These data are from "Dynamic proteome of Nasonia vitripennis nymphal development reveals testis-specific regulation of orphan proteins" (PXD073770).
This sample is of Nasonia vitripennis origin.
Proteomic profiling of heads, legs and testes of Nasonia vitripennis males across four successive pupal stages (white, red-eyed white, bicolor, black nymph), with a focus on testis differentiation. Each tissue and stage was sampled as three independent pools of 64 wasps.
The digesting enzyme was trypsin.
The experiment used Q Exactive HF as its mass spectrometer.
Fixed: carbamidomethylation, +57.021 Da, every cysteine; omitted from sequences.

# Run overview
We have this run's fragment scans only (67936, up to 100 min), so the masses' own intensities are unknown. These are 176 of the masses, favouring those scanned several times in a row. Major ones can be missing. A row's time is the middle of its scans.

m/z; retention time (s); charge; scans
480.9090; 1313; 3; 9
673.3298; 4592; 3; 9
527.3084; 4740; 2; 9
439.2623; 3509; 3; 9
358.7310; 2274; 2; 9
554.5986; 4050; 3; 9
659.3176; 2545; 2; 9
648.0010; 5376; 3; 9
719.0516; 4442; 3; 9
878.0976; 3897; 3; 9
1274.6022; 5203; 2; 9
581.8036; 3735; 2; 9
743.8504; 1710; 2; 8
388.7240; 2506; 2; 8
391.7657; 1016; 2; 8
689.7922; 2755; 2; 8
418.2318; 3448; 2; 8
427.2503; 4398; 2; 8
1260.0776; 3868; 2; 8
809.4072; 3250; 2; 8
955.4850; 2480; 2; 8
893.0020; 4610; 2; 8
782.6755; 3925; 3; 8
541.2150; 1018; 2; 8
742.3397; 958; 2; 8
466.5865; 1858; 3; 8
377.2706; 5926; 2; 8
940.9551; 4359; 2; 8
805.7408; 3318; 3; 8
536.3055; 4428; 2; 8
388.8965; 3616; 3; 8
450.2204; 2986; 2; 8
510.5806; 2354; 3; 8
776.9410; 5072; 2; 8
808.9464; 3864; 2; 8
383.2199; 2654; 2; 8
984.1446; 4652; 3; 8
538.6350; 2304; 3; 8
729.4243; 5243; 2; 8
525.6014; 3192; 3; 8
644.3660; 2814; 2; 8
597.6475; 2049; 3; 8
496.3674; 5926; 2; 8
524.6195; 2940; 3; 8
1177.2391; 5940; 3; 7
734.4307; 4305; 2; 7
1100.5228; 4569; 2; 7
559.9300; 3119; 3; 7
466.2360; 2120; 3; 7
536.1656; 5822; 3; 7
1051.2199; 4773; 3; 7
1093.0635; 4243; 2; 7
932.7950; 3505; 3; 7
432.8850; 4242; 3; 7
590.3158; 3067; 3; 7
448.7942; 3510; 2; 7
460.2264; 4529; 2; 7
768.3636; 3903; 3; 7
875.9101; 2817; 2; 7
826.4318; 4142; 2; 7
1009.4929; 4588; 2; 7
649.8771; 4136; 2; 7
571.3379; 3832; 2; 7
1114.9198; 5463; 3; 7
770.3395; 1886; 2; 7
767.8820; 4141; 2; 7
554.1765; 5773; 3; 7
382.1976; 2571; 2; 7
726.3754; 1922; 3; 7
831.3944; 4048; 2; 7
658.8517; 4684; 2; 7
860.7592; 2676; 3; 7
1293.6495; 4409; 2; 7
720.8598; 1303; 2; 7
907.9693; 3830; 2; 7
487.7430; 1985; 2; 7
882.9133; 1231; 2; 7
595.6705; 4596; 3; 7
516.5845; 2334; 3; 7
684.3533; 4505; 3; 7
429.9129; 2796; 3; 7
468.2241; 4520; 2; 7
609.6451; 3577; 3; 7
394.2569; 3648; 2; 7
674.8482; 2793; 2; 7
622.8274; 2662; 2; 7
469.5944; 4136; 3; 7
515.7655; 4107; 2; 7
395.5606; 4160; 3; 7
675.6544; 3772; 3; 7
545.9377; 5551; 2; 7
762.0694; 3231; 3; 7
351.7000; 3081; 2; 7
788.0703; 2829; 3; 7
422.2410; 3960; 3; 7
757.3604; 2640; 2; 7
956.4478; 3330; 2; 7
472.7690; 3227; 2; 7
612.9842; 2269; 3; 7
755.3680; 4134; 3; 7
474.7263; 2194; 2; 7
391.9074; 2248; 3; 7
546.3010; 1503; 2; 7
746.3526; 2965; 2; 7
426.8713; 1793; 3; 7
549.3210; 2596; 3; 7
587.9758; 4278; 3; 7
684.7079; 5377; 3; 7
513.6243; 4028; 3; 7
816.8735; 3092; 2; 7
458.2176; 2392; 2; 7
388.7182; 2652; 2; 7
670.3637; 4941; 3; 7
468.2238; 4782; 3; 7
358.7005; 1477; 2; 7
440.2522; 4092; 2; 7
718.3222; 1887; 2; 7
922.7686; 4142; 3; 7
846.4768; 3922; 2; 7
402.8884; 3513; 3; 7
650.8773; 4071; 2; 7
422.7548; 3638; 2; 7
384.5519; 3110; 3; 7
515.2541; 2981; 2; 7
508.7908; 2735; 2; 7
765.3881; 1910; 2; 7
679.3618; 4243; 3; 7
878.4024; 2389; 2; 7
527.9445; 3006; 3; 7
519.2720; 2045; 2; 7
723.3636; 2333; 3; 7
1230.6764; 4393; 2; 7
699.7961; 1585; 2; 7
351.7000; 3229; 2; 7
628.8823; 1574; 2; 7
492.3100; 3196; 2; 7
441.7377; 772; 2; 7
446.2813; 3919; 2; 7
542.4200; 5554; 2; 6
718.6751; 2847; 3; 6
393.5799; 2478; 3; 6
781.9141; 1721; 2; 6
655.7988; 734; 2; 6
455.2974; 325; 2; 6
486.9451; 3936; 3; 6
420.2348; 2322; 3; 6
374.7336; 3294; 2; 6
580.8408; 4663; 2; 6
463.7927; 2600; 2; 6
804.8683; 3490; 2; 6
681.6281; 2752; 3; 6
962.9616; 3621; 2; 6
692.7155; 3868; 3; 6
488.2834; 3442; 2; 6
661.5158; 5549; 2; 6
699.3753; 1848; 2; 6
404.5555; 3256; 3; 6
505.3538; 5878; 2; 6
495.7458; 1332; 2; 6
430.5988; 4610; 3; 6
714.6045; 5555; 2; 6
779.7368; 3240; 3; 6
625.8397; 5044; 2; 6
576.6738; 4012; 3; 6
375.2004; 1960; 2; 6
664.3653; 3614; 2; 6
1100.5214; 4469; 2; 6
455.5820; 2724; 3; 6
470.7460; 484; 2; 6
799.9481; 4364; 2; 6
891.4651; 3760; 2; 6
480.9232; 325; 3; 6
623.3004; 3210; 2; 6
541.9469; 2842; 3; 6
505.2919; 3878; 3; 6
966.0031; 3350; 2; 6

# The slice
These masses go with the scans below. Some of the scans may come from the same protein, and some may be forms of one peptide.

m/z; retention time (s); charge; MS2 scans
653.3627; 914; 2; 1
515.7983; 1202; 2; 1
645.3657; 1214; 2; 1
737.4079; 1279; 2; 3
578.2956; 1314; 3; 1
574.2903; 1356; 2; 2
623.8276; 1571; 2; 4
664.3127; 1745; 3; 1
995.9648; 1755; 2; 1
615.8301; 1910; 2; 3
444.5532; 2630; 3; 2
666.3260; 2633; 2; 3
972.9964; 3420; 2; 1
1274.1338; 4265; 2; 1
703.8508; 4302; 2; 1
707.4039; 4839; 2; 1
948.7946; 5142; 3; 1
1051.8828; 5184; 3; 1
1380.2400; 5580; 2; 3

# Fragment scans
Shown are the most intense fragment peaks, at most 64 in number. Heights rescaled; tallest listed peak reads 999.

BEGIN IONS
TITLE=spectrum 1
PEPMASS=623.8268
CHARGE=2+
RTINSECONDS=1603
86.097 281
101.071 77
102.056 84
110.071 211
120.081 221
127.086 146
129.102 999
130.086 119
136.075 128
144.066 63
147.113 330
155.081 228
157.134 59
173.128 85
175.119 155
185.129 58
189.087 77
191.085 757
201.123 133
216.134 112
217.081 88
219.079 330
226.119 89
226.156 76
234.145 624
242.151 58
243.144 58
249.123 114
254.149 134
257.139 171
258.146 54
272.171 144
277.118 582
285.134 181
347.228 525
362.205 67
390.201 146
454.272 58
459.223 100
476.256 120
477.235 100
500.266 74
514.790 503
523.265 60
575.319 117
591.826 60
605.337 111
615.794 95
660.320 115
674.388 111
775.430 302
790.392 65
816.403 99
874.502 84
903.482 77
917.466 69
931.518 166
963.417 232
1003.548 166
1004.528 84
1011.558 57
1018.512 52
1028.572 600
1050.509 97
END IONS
Proposed peptide: M[+15.9949]APGVTVVNSQK [confident]
Protein: Large ribosomal subunit protein uL6 (A0A7M7TBN8)
Fragment matches:
  129.102 y1-H2O
  191.085 a2
  1028.572 y10
  514.790 y10²⁺
  219.079 b2
  147.113 y1
  775.430 y7
  155.081 b2-CH4SO
  931.518 y9
  254.149 int. PGV
  130.086 y1-NH3
  575.319 y5
  674.388 y6
  459.223 y4-NH3
  226.119 int. APG
  874.502 y8
  101.071 immonium Q
  362.205 y3
  591.826 prec-CH4SO²⁺
  1011.558 y10-NH3
  258.146 y2-NH3

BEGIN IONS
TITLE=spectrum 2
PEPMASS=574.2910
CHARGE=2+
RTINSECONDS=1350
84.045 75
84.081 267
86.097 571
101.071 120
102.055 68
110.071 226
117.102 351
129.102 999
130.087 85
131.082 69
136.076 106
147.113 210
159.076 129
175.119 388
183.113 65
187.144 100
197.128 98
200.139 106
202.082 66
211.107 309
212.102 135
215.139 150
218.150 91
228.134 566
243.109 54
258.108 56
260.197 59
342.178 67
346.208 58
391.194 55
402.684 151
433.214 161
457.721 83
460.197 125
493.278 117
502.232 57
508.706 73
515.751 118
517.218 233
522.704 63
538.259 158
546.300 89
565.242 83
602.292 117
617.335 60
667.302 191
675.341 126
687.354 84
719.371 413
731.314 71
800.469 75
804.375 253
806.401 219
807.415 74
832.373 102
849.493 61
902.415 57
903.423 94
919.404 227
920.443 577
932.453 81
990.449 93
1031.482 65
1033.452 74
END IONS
Proposed peptide: VQNSPEFQAK [confident]
Protein: acid phosphatase (100123340, A0A7M7G8A3)
Fragment matches:
  129.102 y1-H2O
  920.443 y8
  228.134 b2
  719.371 y6
  211.107 b2-NH3
  84.081 immonium K-NH3
  806.401 y7
  147.113 y1
  101.071 immonium Q
  515.751 y9-H2O²⁺
  493.278 y4
  200.139 a2
  903.423 y8-NH3
  218.150 y2
  130.087 y1-NH3
  84.045 immonium E-H2O
  102.055 immonium E
  342.178 b3
  1031.482 y9-NH3
  346.208 y3
  502.232 int. PEFQ

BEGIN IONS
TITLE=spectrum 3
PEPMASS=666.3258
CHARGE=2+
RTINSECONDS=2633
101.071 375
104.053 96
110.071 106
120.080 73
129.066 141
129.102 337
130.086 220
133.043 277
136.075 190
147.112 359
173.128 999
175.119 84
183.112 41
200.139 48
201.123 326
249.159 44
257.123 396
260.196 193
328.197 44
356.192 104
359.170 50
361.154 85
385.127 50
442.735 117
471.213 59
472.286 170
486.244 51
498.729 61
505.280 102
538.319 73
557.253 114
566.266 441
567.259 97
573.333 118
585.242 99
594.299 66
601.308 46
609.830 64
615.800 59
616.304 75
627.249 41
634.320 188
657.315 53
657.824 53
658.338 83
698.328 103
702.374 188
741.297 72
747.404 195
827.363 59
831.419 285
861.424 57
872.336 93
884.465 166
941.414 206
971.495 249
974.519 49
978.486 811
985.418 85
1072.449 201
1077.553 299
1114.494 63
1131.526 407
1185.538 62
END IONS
Proposed peptide: TVCSHIENMLK [confident]
Protein: Large ribosomal subunit protein uL6 (A0A7M7TBN8)
Fragment matches:
  173.128 a2
  566.266 y9²⁺
  1131.526 y9
  147.112 y1
  129.102 y1-H2O
  201.123 b2
  133.043 immonium C(cam)
  971.495 y8
  130.086 y1-NH3
  941.414 b8
  1072.449 b9
  747.404 y6
  260.196 y2
  634.320 y5
  884.465 y7
  442.735 y7²⁺
  110.071 immonium H
  698.328 b6
  505.280 y4
  585.242 b5
  104.053 immonium M
  361.154 b3
  616.304 y10²⁺ iso1
  1114.494 y9-NH3
  1185.538 b10
  615.800 y10²⁺
  471.213 b8²⁺
  827.363 b7
  657.315 prec-H2O²⁺
  385.127 int. CSH
  183.112 b2-H2O

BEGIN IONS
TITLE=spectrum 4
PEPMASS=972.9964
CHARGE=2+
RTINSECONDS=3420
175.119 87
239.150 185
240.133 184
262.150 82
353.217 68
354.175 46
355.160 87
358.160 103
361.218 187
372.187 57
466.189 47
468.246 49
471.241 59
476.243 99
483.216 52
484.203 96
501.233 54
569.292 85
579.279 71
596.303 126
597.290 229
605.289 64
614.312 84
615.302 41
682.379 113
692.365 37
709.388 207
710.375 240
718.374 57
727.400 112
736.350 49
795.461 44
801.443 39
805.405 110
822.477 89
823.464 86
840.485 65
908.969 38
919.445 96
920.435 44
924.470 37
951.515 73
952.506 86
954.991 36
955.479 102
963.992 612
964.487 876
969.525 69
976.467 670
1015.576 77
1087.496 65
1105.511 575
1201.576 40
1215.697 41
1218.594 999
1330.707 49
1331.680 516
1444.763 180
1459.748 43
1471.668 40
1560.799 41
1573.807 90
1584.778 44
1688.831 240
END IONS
Proposed peptide: QKDELILEGNSLEDVSR [confident]
Protein: Large ribosomal subunit protein uL6 (A0A7M7TBN8)
Fragment matches:
  1218.594 y11
  964.487 prec-NH3²⁺
  976.467 y9
  963.992 prec-H2O²⁺
  1105.511 y10
  1331.680 y12
  710.375 b6-NH3
  1688.831 y15
  597.290 b5-NH3
  709.388 b6-H2O
  361.218 y3
  239.150 b2-H2O
  240.133 b2-NH3
  1444.763 y13
  596.303 b5-H2O
  727.400 b6
  805.405 y7
  358.160 int. DEL
  476.243 y4
  919.445 y8
  484.203 b4-NH3
  1573.807 y14
  822.477 b7-H2O
  175.119 y1
  355.160 b3-NH3
  823.464 b7-NH3
  952.506 b8-NH3
  614.312 b5
  262.150 y2
  951.515 b8-H2O
  969.525 b8
  1087.496 y10-H2O
  840.485 b7
  605.289 y5
  471.241 int. DELI
  718.374 y6
  372.187 b3
  501.233 b4
  483.216 b4-H2O
  354.175 b3-H2O
  1584.778 b14
  1201.576 y11-NH3
  908.969 y16²⁺

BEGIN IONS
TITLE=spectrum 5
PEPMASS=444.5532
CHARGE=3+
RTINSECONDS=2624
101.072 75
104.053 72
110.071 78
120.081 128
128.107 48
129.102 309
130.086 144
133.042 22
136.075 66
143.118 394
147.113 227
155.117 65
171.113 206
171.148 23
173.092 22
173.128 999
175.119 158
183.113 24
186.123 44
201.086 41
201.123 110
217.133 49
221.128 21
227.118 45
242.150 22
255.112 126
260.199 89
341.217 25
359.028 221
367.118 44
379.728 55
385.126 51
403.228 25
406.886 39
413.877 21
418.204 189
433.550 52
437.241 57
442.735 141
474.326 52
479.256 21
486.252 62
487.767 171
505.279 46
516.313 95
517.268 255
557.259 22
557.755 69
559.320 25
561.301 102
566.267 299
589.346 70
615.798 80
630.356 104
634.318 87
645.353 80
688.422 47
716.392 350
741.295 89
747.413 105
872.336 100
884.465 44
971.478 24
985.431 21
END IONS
Same neutral mass as scan 3, in a different charge state and at about the same time. The peaks in common include scan 3's y1, y2, y4, y5, y7, y7²⁺, y9²⁺ and y10²⁺.
Proposed peptide: TVCSHIENMLK [confident]
Protein: Large ribosomal subunit protein uL6 (A0A7M7TBN8)
Fragment matches:
  173.128 a2
  129.102 y1-H2O
  566.267 y9²⁺
  147.113 y1
  130.086 y1-NH3
  442.735 y7²⁺
  201.123 b2
  260.199 y2
  634.318 y5
  615.798 y10²⁺
  110.071 immonium H
  104.053 immonium M
  557.755 y9-NH3²⁺
  486.252 y8²⁺
  385.126 int. CSH
  505.279 y4
  367.118 int. CSH-H2O
  884.465 y7
  183.113 b2-H2O
  133.042 immonium C(cam)
  557.259 y9-H2O²⁺

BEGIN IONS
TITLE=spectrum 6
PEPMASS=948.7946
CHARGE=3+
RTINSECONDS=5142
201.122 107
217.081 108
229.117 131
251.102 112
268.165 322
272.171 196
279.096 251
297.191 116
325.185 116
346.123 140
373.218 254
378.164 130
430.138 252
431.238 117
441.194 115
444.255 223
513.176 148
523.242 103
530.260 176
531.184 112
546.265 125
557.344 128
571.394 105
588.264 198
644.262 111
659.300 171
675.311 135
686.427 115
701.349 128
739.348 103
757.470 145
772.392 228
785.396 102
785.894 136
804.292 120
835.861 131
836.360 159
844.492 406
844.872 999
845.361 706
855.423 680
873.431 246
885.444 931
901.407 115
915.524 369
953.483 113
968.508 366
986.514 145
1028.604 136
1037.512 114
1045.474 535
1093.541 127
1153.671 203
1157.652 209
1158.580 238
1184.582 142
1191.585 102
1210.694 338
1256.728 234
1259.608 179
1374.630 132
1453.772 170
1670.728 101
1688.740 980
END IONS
Proposed peptide: GIPAVFDELTIPGCDTLCPLEDFHK [probable]
Protein: acid phosphatase (100123340, A0A7M7G8A3)
Fragment matches:
  844.872 y14²⁺
  1688.740 y14
  885.444 y7
  1045.474 y8
  268.165 b3
  430.138 int. PGCD
  1259.608 y10
  530.260 int. PAVFD
  659.300 int. PAVFDE
  836.360 y14-NH3²⁺
  675.311 y5
  1374.630 y11
  835.861 y14-H2O²⁺
  546.265 y4
  431.238 y3
  901.407 y15²⁺
  531.184 int. PGCDT
  523.242 y8²⁺
  1670.728 y14-H2O
Apparently also in the isolation window: DYVPAKPSEELTGTVVEIASADAIIVR, 3+, precursor 948.50. Ions: b2 279.096, b3 378.164, y5 571.394, y8 844.492, y9 915.524, y10 1028.604, y11 1157.652

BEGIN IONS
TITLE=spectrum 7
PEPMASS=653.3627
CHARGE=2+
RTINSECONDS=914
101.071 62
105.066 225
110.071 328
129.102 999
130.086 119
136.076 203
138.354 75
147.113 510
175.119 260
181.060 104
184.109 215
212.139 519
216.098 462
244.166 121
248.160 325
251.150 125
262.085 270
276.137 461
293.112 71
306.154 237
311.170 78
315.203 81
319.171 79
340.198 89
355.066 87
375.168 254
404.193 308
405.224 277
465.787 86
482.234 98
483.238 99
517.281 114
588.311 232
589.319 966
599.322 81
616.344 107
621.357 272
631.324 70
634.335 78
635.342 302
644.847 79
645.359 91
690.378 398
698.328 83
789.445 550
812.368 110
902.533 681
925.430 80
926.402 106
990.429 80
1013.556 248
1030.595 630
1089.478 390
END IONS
Proposed peptide: M[+15.9949]KQIVTNQTVK [confident]
Protein: Large ribosomal subunit protein uL6 (A0A7M7TBN8)
Fragment matches:
  129.102 y1-H2O
  902.533 y8
  1030.595 y9
  789.445 y7
  212.139 b2-CH4SO
  147.113 y1
  216.098 int. TN
  276.137 b2
  690.378 y6
  404.193 b3
  1013.556 y9-NH3
  130.086 y1-NH3
  517.281 b4
  616.344 b5
  340.198 b3-CH4SO
  599.322 b5-NH3
  644.847 prec-NH3²⁺
  101.071 immonium Q

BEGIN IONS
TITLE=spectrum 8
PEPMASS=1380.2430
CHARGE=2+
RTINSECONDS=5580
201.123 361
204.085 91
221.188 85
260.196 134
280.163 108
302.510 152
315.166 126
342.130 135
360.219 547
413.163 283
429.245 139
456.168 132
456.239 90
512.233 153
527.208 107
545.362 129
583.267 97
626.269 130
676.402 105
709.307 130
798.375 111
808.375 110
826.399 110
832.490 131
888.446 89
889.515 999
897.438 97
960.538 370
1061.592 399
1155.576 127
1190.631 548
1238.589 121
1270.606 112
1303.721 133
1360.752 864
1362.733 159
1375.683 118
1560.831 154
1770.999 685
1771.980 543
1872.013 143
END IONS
Proposed peptide: unassigned

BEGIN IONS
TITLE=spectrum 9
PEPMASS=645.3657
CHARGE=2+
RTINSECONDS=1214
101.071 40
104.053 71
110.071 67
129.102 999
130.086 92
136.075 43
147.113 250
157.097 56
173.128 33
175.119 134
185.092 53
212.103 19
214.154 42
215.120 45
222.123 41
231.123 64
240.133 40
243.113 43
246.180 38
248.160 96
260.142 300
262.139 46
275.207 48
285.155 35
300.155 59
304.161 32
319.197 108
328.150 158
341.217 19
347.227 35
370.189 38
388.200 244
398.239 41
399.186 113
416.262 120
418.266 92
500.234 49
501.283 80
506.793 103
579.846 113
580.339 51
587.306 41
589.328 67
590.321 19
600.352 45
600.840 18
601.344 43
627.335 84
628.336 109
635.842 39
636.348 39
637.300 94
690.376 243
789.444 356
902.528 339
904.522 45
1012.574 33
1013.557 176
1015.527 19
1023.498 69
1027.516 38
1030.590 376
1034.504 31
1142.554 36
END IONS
Against scan 7, the neutral mass is about 15.99 Da lighter. Recurring here: that scan's y1, y6, y7, y8 and y9. Shifted by that mass: that scan's b2 to 260.142, b3 to 388.200, b4 to 501.283, b5 to 600.352.
Proposed peptide: MKQIVTNQTVK [confident]
Protein: Large ribosomal subunit protein uL6 (A0A7M7TBN8)
Fragment matches:
  129.102 y1-H2O
  1030.590 y9
  789.444 y7
  902.528 y8
  260.142 b2
  147.113 y1
  388.200 b3
  690.376 y6
  1013.557 y9-NH3
  579.846 y10²⁺
  506.793 y9-H2O²⁺
  130.086 y1-NH3
  501.283 b4
  104.053 immonium M
  589.328 y5
  600.352 b5
  243.113 b2-NH3
  101.071 immonium Q
  246.180 y2
  370.189 b3-H2O
  1027.516 b9-NH3
  347.227 y3
  1012.574 y9-H2O
  341.217 int. QIV

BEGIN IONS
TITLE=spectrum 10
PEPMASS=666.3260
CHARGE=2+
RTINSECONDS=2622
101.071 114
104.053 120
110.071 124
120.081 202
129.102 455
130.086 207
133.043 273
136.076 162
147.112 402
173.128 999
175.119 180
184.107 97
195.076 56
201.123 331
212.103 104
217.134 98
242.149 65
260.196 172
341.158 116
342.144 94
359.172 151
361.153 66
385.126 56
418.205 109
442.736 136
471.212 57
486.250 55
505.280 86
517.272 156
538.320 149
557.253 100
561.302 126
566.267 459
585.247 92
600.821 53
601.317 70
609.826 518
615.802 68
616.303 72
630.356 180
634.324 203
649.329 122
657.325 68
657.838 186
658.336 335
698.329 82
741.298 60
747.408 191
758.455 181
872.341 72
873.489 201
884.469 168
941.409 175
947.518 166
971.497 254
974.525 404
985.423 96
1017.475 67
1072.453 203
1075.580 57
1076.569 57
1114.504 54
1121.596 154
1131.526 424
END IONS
The same neutral mass as scan 5, in a different charge state and at about the same time. Shared peaks include scan 5's y2, y4, y5, y7, y7²⁺, y8²⁺, y9²⁺ and y10²⁺.
Proposed peptide: TVCSHIENMLK [confident]
Protein: Large ribosomal subunit protein uL6 (A0A7M7TBN8)
Fragment matches:
  173.128 a2
  566.267 y9²⁺
  129.102 y1-H2O
  1131.526 y9
  147.112 y1
  201.123 b2
  133.043 immonium C(cam)
  971.497 y8
  130.086 y1-NH3
  634.324 y5
  1072.453 b9
  747.408 y6
  941.409 b8
  260.196 y2
  884.469 y7
  442.736 y7²⁺
  110.071 immonium H
  104.053 immonium M
  557.253 a5
  585.247 b5
  505.280 y4
  698.329 b6
  616.303 y10²⁺ iso1
  615.802 y10²⁺
  657.325 prec-H2O²⁺
  361.153 b3
  471.212 b8²⁺
  385.126 int. CSH
  486.250 y8²⁺
  1114.504 y9-NH3
Apparently also in the isolation window: NPFTDKLVNER, 2+, precursor 666.85. Ions: y1 175.119, b2 212.103, b3 359.172, y3 418.205, y4 517.272, y5 630.356, y6 758.455, y8 974.525, y9 1121.596

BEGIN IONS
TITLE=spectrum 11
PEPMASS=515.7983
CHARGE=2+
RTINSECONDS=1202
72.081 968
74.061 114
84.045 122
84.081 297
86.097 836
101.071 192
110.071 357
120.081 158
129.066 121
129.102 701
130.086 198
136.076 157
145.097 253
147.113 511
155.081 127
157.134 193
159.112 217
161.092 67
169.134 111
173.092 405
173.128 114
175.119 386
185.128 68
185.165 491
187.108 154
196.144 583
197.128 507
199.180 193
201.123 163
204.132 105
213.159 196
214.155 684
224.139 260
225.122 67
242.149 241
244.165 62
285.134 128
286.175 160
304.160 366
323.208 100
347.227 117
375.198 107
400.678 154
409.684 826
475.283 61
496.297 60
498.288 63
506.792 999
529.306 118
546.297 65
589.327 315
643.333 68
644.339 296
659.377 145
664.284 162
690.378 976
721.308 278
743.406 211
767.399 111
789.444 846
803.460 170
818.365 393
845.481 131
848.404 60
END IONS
Relative to scan 9, the neutral mass is about 259.13 Da lighter. The peaks in common include scan 9's y1, y3, y5, y6 and y7. Moved by the same mass: scan 9's b4 to 242.149 (b2 here).
Proposed peptide: QIVTNQTVK [confident]
Protein: Large ribosomal subunit protein uL6 (A0A7M7TBN8)
Fragment matches:
  506.792 prec-H2O²⁺
  690.378 y6
  72.081 immonium V
  789.444 y7
  86.097 immonium L/I
  129.102 y1-H2O
  214.155 a2
  147.113 y1
  185.165 int. IV-CO
  589.327 y5
  84.081 immonium K-NH3
  224.139 b2-H2O
  242.149 b2
  130.086 y1-NH3
  213.159 int. IV
  101.071 a1
  201.123 int. VT
  84.045 immonium Q-NH3
  347.227 y3
  74.061 immonium T
  173.128 int. VT-CO
  767.399 b7-H2O
  323.208 b3-H2O
  225.122 b2-NH3
  475.283 y4

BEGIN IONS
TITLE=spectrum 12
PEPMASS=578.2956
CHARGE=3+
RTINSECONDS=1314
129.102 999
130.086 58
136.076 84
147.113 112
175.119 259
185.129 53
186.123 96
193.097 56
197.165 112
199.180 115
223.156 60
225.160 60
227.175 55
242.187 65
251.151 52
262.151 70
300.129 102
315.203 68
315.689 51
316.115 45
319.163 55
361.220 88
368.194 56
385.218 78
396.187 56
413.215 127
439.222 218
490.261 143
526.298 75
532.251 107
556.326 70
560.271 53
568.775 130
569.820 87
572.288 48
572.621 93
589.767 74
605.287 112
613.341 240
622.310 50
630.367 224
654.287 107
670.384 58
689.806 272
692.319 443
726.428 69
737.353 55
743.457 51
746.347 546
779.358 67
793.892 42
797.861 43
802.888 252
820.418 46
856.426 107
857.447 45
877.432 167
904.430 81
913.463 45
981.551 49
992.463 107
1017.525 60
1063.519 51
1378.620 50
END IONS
Proposed peptide: KILEAVFSYVNM[+15.9949]M[+15.9949]R [possible]
Protein: Nardilysin (A0A7M7QEL1), if the peptide is right
Fragment matches:
  746.347 y12²⁺
  689.806 y11²⁺
  175.119 y1
  802.888 y13²⁺
  572.621 prec-NH3³⁺
  136.076 immonium Y
  526.298 b9²⁺
  589.767 y9²⁺
  242.187 b2
  225.160 b2-NH3
  737.353 y12-H2O²⁺
  1378.620 y11
  572.288 prec-H2O³⁺
  793.892 y13-H2O²⁺

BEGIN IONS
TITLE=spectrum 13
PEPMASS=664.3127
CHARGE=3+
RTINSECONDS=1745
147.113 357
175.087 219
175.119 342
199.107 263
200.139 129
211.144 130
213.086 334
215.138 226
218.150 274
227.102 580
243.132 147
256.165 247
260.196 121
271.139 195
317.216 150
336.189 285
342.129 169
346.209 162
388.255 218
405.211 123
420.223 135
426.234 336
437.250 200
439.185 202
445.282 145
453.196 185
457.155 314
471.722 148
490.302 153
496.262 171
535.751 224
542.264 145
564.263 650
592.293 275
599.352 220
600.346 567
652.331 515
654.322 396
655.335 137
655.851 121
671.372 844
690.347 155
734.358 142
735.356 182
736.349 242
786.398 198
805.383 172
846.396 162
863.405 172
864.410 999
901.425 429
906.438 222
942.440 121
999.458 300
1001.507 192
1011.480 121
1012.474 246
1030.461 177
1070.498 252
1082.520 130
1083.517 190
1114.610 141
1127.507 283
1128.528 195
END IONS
Proposed peptide: KAPEPEPDPEDDPEVQAK [confident]
Protein: Protein stoned-A (A0A7M7QZ41)
Fragment matches:
  864.410 b8
  671.372 y6
  564.263 y10²⁺
  652.331 b6
  901.425 y8
  147.113 y1
  426.234 b4
  457.155 int. DPED
  336.189 y6²⁺
  218.150 y2
  439.185 int. PEPD
  786.398 y7
  453.196 int. PEPE
  1030.461 y9
  342.129 int. EPD
  346.209 y3
  846.396 b8-H2O
  200.139 b2

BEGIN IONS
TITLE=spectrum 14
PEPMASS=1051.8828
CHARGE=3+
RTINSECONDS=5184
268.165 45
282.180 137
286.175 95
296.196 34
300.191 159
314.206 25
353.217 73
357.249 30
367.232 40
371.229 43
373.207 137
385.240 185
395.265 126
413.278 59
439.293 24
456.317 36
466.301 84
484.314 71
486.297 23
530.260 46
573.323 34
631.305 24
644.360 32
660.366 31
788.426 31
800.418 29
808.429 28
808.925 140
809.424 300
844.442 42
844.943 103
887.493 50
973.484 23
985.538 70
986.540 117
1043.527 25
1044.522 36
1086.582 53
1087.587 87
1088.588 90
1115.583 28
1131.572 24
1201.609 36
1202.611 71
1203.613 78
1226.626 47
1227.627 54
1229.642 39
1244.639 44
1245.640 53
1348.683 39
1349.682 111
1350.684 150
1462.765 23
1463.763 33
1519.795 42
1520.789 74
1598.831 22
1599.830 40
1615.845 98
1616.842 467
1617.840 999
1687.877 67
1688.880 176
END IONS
Proposed peptide: IVTEQLAESSHAVSLMNLNDIVQGLDSIR with an M+1 precursor [possible]
Protein: Prominin-like protein (A0A7M7GD33), if the peptide is right
Fragment matches:
  1350.684 b13-NH3 iso2
  1349.682 b13-NH3 iso1
  887.493 y8
  1229.642 y11
  1348.683 b13-NH3
  296.196 b3-H2O
  788.426 y7
  660.366 y6
  314.206 b3

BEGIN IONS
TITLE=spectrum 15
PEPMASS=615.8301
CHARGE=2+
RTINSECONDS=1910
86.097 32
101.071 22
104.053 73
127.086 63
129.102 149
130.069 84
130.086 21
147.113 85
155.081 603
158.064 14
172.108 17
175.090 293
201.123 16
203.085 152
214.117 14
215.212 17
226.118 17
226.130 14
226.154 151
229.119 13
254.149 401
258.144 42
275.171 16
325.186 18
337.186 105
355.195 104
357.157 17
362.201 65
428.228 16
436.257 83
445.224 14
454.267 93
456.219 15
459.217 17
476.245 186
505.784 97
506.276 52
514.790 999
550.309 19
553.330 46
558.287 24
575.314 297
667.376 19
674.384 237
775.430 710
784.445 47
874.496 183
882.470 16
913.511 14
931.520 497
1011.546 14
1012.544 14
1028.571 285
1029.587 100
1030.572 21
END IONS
Compared with scan 1, this peptide measures about 15.99 Da lighter. Shared peaks include scan 1's y3, y5, y6, y7, y8, y9, y10 and y10²⁺. Shifted by that mass: scan 1's b2 to 203.085.
Proposed peptide: MAPGVTVVNSQK [confident]
Protein: Large ribosomal subunit protein uL6 (A0A7M7TBN8)
Fragment matches:
  514.790 y10²⁺
  775.430 y7
  155.081 int. PG
  931.520 y9
  254.149 int. PGV
  575.314 y5
  175.090 a2
  1028.571 y10
  674.384 y6
  476.245 y4
  874.496 y8
  203.085 b2
  129.102 y1-H2O
  355.195 int. PGVT
  505.784 y10-H2O²⁺
  454.267 int. PGVTV
  147.113 y1
  104.053 immonium M
  362.201 y3
  127.086 int. PG-CO
  506.276 y10-NH3²⁺
  553.330 int. PGVTVV
  258.144 y2-NH3
  558.287 y5-NH3
  101.071 immonium Q
  130.086 y1-NH3
  550.309 y11²⁺
  325.186 int. APGV
  226.118 int. APG
  459.217 y4-NH3
  357.157 b4
  275.171 y2
  201.123 int. VT
  214.117 int. VN
  1012.544 y10-NH3 iso1
  1011.546 y10-NH3
  913.511 y9-H2O

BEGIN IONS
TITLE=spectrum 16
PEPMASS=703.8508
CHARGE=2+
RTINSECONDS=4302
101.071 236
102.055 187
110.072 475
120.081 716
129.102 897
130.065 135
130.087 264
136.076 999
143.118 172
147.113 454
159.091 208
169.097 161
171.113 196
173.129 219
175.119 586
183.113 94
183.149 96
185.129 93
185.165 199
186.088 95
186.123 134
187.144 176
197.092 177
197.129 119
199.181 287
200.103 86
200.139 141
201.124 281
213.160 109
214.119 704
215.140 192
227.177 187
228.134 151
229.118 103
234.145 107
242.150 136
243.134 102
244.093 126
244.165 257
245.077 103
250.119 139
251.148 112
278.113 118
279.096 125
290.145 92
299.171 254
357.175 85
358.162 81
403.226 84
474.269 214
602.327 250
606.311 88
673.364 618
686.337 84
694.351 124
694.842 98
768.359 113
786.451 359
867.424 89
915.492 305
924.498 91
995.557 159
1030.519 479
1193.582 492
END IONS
Proposed peptide: VNYDELAQALDR [confident]
Protein: Prominin-like protein (A0A7M7GD33)
Fragment matches:
  136.076 immonium Y
  214.119 b2
  673.364 y6
  175.119 y1
  1193.582 y10
  1030.519 y9
  786.451 y7
  915.492 y8
  602.327 y5
  101.071 immonium Q
  474.269 y4
  102.055 immonium E
  197.092 b2-NH3
  186.123 a2
  694.842 prec-H2O²⁺
  290.145 y2
  358.162 int. DEL

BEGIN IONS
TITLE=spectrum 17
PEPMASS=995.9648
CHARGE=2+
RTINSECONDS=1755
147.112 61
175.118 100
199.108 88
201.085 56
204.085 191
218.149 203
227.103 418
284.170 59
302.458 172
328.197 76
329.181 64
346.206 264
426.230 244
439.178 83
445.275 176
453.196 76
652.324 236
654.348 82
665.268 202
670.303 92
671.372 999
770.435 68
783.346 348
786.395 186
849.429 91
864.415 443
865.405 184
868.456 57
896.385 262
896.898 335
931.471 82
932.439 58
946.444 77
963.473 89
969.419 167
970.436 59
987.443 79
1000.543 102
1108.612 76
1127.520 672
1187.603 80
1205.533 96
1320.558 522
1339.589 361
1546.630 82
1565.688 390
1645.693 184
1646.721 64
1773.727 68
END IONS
Same neutral mass as scan 13, in a different charge state and at about the same time. Shared peaks include that scan's b4, b6, b8, y1, y2, y3, y6 and y7.
Proposed peptide: KAPEPEPDPEDDPEVQAK [confident]
Protein: Protein stoned-A (A0A7M7QZ41)
Fragment matches:
  671.372 y6
  1127.520 y10
  1320.558 b12
  864.415 b8
  227.103 int. PE
  1565.688 y14
  1339.589 y12
  783.346 y14²⁺
  346.206 y3
  896.385 y16²⁺
  426.230 b4
  652.324 b6
  218.149 y2
  786.395 y7
  1645.693 b15
  445.275 y4
  1205.533 b11
  670.303 y12²⁺
  199.108 int. PE-CO
  439.178 int. PEPD
  1546.630 b14
  654.348 y6-NH3
  987.443 prec-NH3²⁺
  328.197 y3-H2O
  453.196 int. PEPE
  329.181 y3-NH3
  147.112 y1

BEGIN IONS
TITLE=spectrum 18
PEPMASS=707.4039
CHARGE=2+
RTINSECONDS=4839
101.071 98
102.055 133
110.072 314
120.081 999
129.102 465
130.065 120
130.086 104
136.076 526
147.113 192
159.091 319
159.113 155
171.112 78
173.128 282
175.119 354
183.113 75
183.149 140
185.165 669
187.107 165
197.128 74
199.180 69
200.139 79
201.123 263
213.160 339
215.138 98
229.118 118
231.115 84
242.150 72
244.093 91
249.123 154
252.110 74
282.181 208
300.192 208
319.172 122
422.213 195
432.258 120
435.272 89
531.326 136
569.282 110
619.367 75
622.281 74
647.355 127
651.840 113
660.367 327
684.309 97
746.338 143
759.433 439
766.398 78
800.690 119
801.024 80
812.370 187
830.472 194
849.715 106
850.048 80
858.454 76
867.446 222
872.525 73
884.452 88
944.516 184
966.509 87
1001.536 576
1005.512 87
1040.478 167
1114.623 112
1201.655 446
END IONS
Proposed peptide: LVSLGNAVEVLSGR [confident]
Protein: Protein stoned-A (A0A7M7QZ41)
Fragment matches:
  185.165 a2
  1001.536 y10
  1201.655 y12
  759.433 y7
  175.119 y1
  213.160 b2
  660.367 y6
  282.181 b3-H2O
  300.192 b3
  830.472 y8
  944.516 y9
  531.326 y5
  102.055 immonium E
  319.172 y3
  432.258 y4
  1114.623 y11

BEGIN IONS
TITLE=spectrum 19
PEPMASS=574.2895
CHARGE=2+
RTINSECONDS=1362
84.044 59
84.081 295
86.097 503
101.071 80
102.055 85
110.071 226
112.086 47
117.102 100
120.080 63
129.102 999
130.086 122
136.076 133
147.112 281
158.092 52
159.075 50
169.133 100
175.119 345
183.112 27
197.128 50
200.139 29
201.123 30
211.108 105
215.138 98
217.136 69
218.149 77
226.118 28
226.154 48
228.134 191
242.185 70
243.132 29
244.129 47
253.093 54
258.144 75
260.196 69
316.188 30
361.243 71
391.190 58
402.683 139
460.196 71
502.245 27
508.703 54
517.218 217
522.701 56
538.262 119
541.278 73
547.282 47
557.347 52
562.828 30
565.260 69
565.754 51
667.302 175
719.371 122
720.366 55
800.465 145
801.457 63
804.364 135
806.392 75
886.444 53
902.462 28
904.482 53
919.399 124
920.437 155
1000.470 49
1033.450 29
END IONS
Same precursor as scan 2 and at about the same time. Shared peaks include that scan's b2, y1, y2, y6, y7 and y8.
Proposed peptide: VQNSPEFQAK [confident]
Protein: acid phosphatase (100123340, A0A7M7G8A3)
Fragment matches:
  129.102 y1-H2O
  84.081 immonium K-NH3
  147.112 y1
  228.134 b2
  920.437 y8
  719.371 y6
  130.086 y1-NH3
  211.108 b2-NH3
  102.055 immonium E
  101.071 immonium Q
  218.149 y2
  806.392 y7
  120.080 immonium F
  84.044 immonium E-H2O
  201.123 y2-NH3
  200.139 a2
Apparently also in the isolation window: INDHEFTDR, 2+, precursor 573.76. Ions: y1 175.119, y3 391.190, y4 538.262, y5 667.302, y6 804.364

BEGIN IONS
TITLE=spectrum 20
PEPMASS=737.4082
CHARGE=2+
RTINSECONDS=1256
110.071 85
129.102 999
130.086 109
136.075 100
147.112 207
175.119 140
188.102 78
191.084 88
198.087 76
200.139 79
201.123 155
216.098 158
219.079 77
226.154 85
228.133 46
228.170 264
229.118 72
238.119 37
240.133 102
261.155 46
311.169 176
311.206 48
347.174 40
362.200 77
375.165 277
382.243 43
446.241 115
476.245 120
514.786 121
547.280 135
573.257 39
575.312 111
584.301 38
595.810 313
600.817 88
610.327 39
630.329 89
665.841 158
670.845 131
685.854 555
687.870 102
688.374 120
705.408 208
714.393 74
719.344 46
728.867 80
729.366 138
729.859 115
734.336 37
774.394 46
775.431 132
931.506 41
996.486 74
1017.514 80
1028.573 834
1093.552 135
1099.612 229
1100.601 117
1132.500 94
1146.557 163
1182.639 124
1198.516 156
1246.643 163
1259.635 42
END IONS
Against scan 1, this peptide measures about 227.16 Da heavier. Shared peaks include scan 1's y1, y3, y5, y7, y9, y10 and y10²⁺. Shifted by that mass: that scan's b2 to 446.241 (b4 here).
Proposed peptide: VKM[+15.9949]APGVTVVNSQK [confident]
Protein: Large ribosomal subunit protein uL6 (A0A7M7TBN8)
Fragment matches:
  129.102 y1-H2O
  1028.573 y10
  228.170 b2
  1099.612 y11
  705.408 prec-CH4SO²⁺
  147.112 y1
  1246.643 y12
  775.431 y7
  1182.639 y12-CH4SO
  514.786 y10²⁺
  476.245 y4
  688.374 y13²⁺ iso1
  446.241 b4
  575.312 y5
  130.086 y1-NH3
  687.870 y13²⁺
  362.200 y3
  311.206 b3-CH4SO
  382.243 b4-CH4SO
  931.506 y9
  347.174 int. KM[+15.9949]A
Apparently also in the isolation window: NTIEDKQEQLEK, 2+, precursor 737.87. Ions: b2 216.098, y6 774.394, y8 1017.514, y9 1146.557, y10 1259.635

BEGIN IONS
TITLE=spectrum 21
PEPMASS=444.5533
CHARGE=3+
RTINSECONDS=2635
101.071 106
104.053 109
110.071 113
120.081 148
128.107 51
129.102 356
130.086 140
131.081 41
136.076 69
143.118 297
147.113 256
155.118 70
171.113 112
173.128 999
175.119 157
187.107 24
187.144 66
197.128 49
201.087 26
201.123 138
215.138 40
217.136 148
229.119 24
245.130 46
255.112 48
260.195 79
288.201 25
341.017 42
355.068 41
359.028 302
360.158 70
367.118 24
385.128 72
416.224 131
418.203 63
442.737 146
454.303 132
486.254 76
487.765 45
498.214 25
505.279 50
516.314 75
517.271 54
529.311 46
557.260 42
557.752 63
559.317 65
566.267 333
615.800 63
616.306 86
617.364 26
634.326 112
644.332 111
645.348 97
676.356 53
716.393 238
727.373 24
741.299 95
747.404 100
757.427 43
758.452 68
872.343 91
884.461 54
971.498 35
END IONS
Same precursor as scan 5 and at about the same time. Shared peaks include scan 5's y2, y4, y5, y7, y7²⁺, y8²⁺, y9²⁺ and y10²⁺.
Proposed peptide: TVCSHIENMLK [confident]
Protein: Large ribosomal subunit protein uL6 (A0A7M7TBN8)
Fragment matches:
  173.128 a2
  129.102 y1-H2O
  566.267 y9²⁺
  147.113 y1
  217.136 int. ML-CO
  442.737 y7²⁺
  130.086 y1-NH3
  201.123 b2
  110.071 immonium H
  634.326 y5
  104.053 immonium M
  747.404 y6
  616.306 y5-H2O
  260.195 y2
  486.254 y8²⁺
  385.128 int. CSH
  557.752 y9-NH3²⁺
  615.800 y10²⁺
  884.461 y7
  505.279 y4
  245.130 int. ML
  557.260 y9-H2O²⁺
  971.498 y8
  498.214 int. CSHI
  367.118 int. CSH-H2O

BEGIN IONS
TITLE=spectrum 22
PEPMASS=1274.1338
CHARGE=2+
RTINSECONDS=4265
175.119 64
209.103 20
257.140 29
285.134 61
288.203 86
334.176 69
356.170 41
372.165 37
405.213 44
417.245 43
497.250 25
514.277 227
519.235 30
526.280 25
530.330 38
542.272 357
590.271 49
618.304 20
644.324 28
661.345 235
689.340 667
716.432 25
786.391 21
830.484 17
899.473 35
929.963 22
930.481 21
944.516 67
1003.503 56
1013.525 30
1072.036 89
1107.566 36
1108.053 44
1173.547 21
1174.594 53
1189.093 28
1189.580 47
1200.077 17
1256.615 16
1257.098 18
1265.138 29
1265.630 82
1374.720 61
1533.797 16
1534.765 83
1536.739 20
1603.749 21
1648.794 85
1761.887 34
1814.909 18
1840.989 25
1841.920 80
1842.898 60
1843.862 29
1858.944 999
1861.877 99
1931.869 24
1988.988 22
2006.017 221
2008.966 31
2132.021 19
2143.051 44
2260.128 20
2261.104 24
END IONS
Proposed peptide: AVYAHFPINCVTTENNSVIEIR [confident]
Protein: Large ribosomal subunit protein uL6 (A0A7M7TBN8)
Fragment matches:
  1858.944 y16
  689.340 b6
  542.272 b5
  661.345 a6
  514.277 a5
  2006.017 y17
  1072.036 y18²⁺
  288.203 y2
  1648.794 y14
  1534.765 y13
  1265.630 prec-NH3²⁺
  1841.920 y16-NH3
  334.176 b3
  944.516 y8
  175.119 y1
  1374.720 y12
  285.134 int. HF
  1003.503 y17²⁺
  1174.594 y10
  2143.051 y18
  405.213 b4
  417.245 y3
  356.170 int. AHF
  530.330 y4
  372.165 int. YAH
  1107.566 y19²⁺
  899.473 b8
  1761.887 y15
  519.235 int. YAHF
  1013.525 b9
  1265.138 prec-H2O²⁺
  257.140 int. HF-CO
  1189.093 y20²⁺
  716.432 y6
  1988.988 y17-NH3
  929.963 y16²⁺
  1603.749 b14
  786.391 b7
  1173.547 b10
  209.103 int. AH
  830.484 y7

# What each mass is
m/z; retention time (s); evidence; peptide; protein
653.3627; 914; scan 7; M[+15.9949]KQIVTNQTVK; Large ribosomal subunit protein uL6 (A0A7M7TBN8)
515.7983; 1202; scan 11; QIVTNQTVK; Large ribosomal subunit protein uL6 (A0A7M7TBN8)
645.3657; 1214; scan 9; MKQIVTNQTVK; Large ribosomal subunit protein uL6 (A0A7M7TBN8)
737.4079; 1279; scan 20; VKM[+15.9949]APGVTVVNSQK; Large ribosomal subunit protein uL6 (A0A7M7TBN8)
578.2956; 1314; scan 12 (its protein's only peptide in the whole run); KILEAVFSYVNM[+15.9949]M[+15.9949]R (uncertain); Nardilysin (A0A7M7QEL1), if the peptide is right (rests on one peptide)
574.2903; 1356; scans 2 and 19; VQNSPEFQAK; acid phosphatase (A0A7M7G8A3)
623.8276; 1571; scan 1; M[+15.9949]APGVTVVNSQK; Large ribosomal subunit protein uL6 (A0A7M7TBN8)
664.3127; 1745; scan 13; KAPEPEPDPEDDPEVQAK; Protein stoned-A (A0A7M7QZ41)
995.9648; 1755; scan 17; KAPEPEPDPEDDPEVQAK; Protein stoned-A (A0A7M7QZ41)
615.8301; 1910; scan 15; MAPGVTVVNSQK; Large ribosomal subunit protein uL6 (A0A7M7TBN8)
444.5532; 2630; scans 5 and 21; TVCSHIENMLK; Large ribosomal subunit protein uL6 (A0A7M7TBN8)
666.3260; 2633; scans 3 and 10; TVCSHIENMLK; Large ribosomal subunit protein uL6 (A0A7M7TBN8)
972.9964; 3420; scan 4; QKDELILEGNSLEDVSR; Large ribosomal subunit protein uL6 (A0A7M7TBN8)
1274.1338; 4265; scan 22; AVYAHFPINCVTTENNSVIEIR; Large ribosomal subunit protein uL6 (A0A7M7TBN8)
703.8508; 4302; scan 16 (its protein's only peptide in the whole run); VNYDELAQALDR; Prominin-like protein (A0A7M7GD33) (rests on one peptide)
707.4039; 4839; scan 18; LVSLGNAVEVLSGR; Protein stoned-A (A0A7M7QZ41)
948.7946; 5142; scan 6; GIPAVFDELTIPGCDTLCPLEDFHK; acid phosphatase (A0A7M7G8A3)
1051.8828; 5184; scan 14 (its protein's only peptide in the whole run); IVTEQLAESSHAVSLMNLNDIVQGLDSIR with an M+1 precursor (uncertain); Prominin-like protein (A0A7M7GD33), if the peptide is right (rests on one peptide)
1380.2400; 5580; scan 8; unlabelled; -

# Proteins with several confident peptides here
- Scans 1, 3, 4, 5, 7, 9, 10, 11, 15, 20, 21 and 22: 7 peptides of Large ribosomal subunit protein uL6 (A0A7M7TBN8). These scans cover residues 1-11, 70-80, 92-113 and 124-154 of its 190 residues.
- Scans 2, 6 and 19: 2 peptides of acid phosphatase (100123340, A0A7M7G8A3). These scans cover residues 164-173 and 320-344 of its 388 residues.
- Scans 13, 17 and 18: 2 peptides of Protein stoned-A (A0A7M7QZ41). These scans cover residues 97-114 and 224-237 of its 898 residues.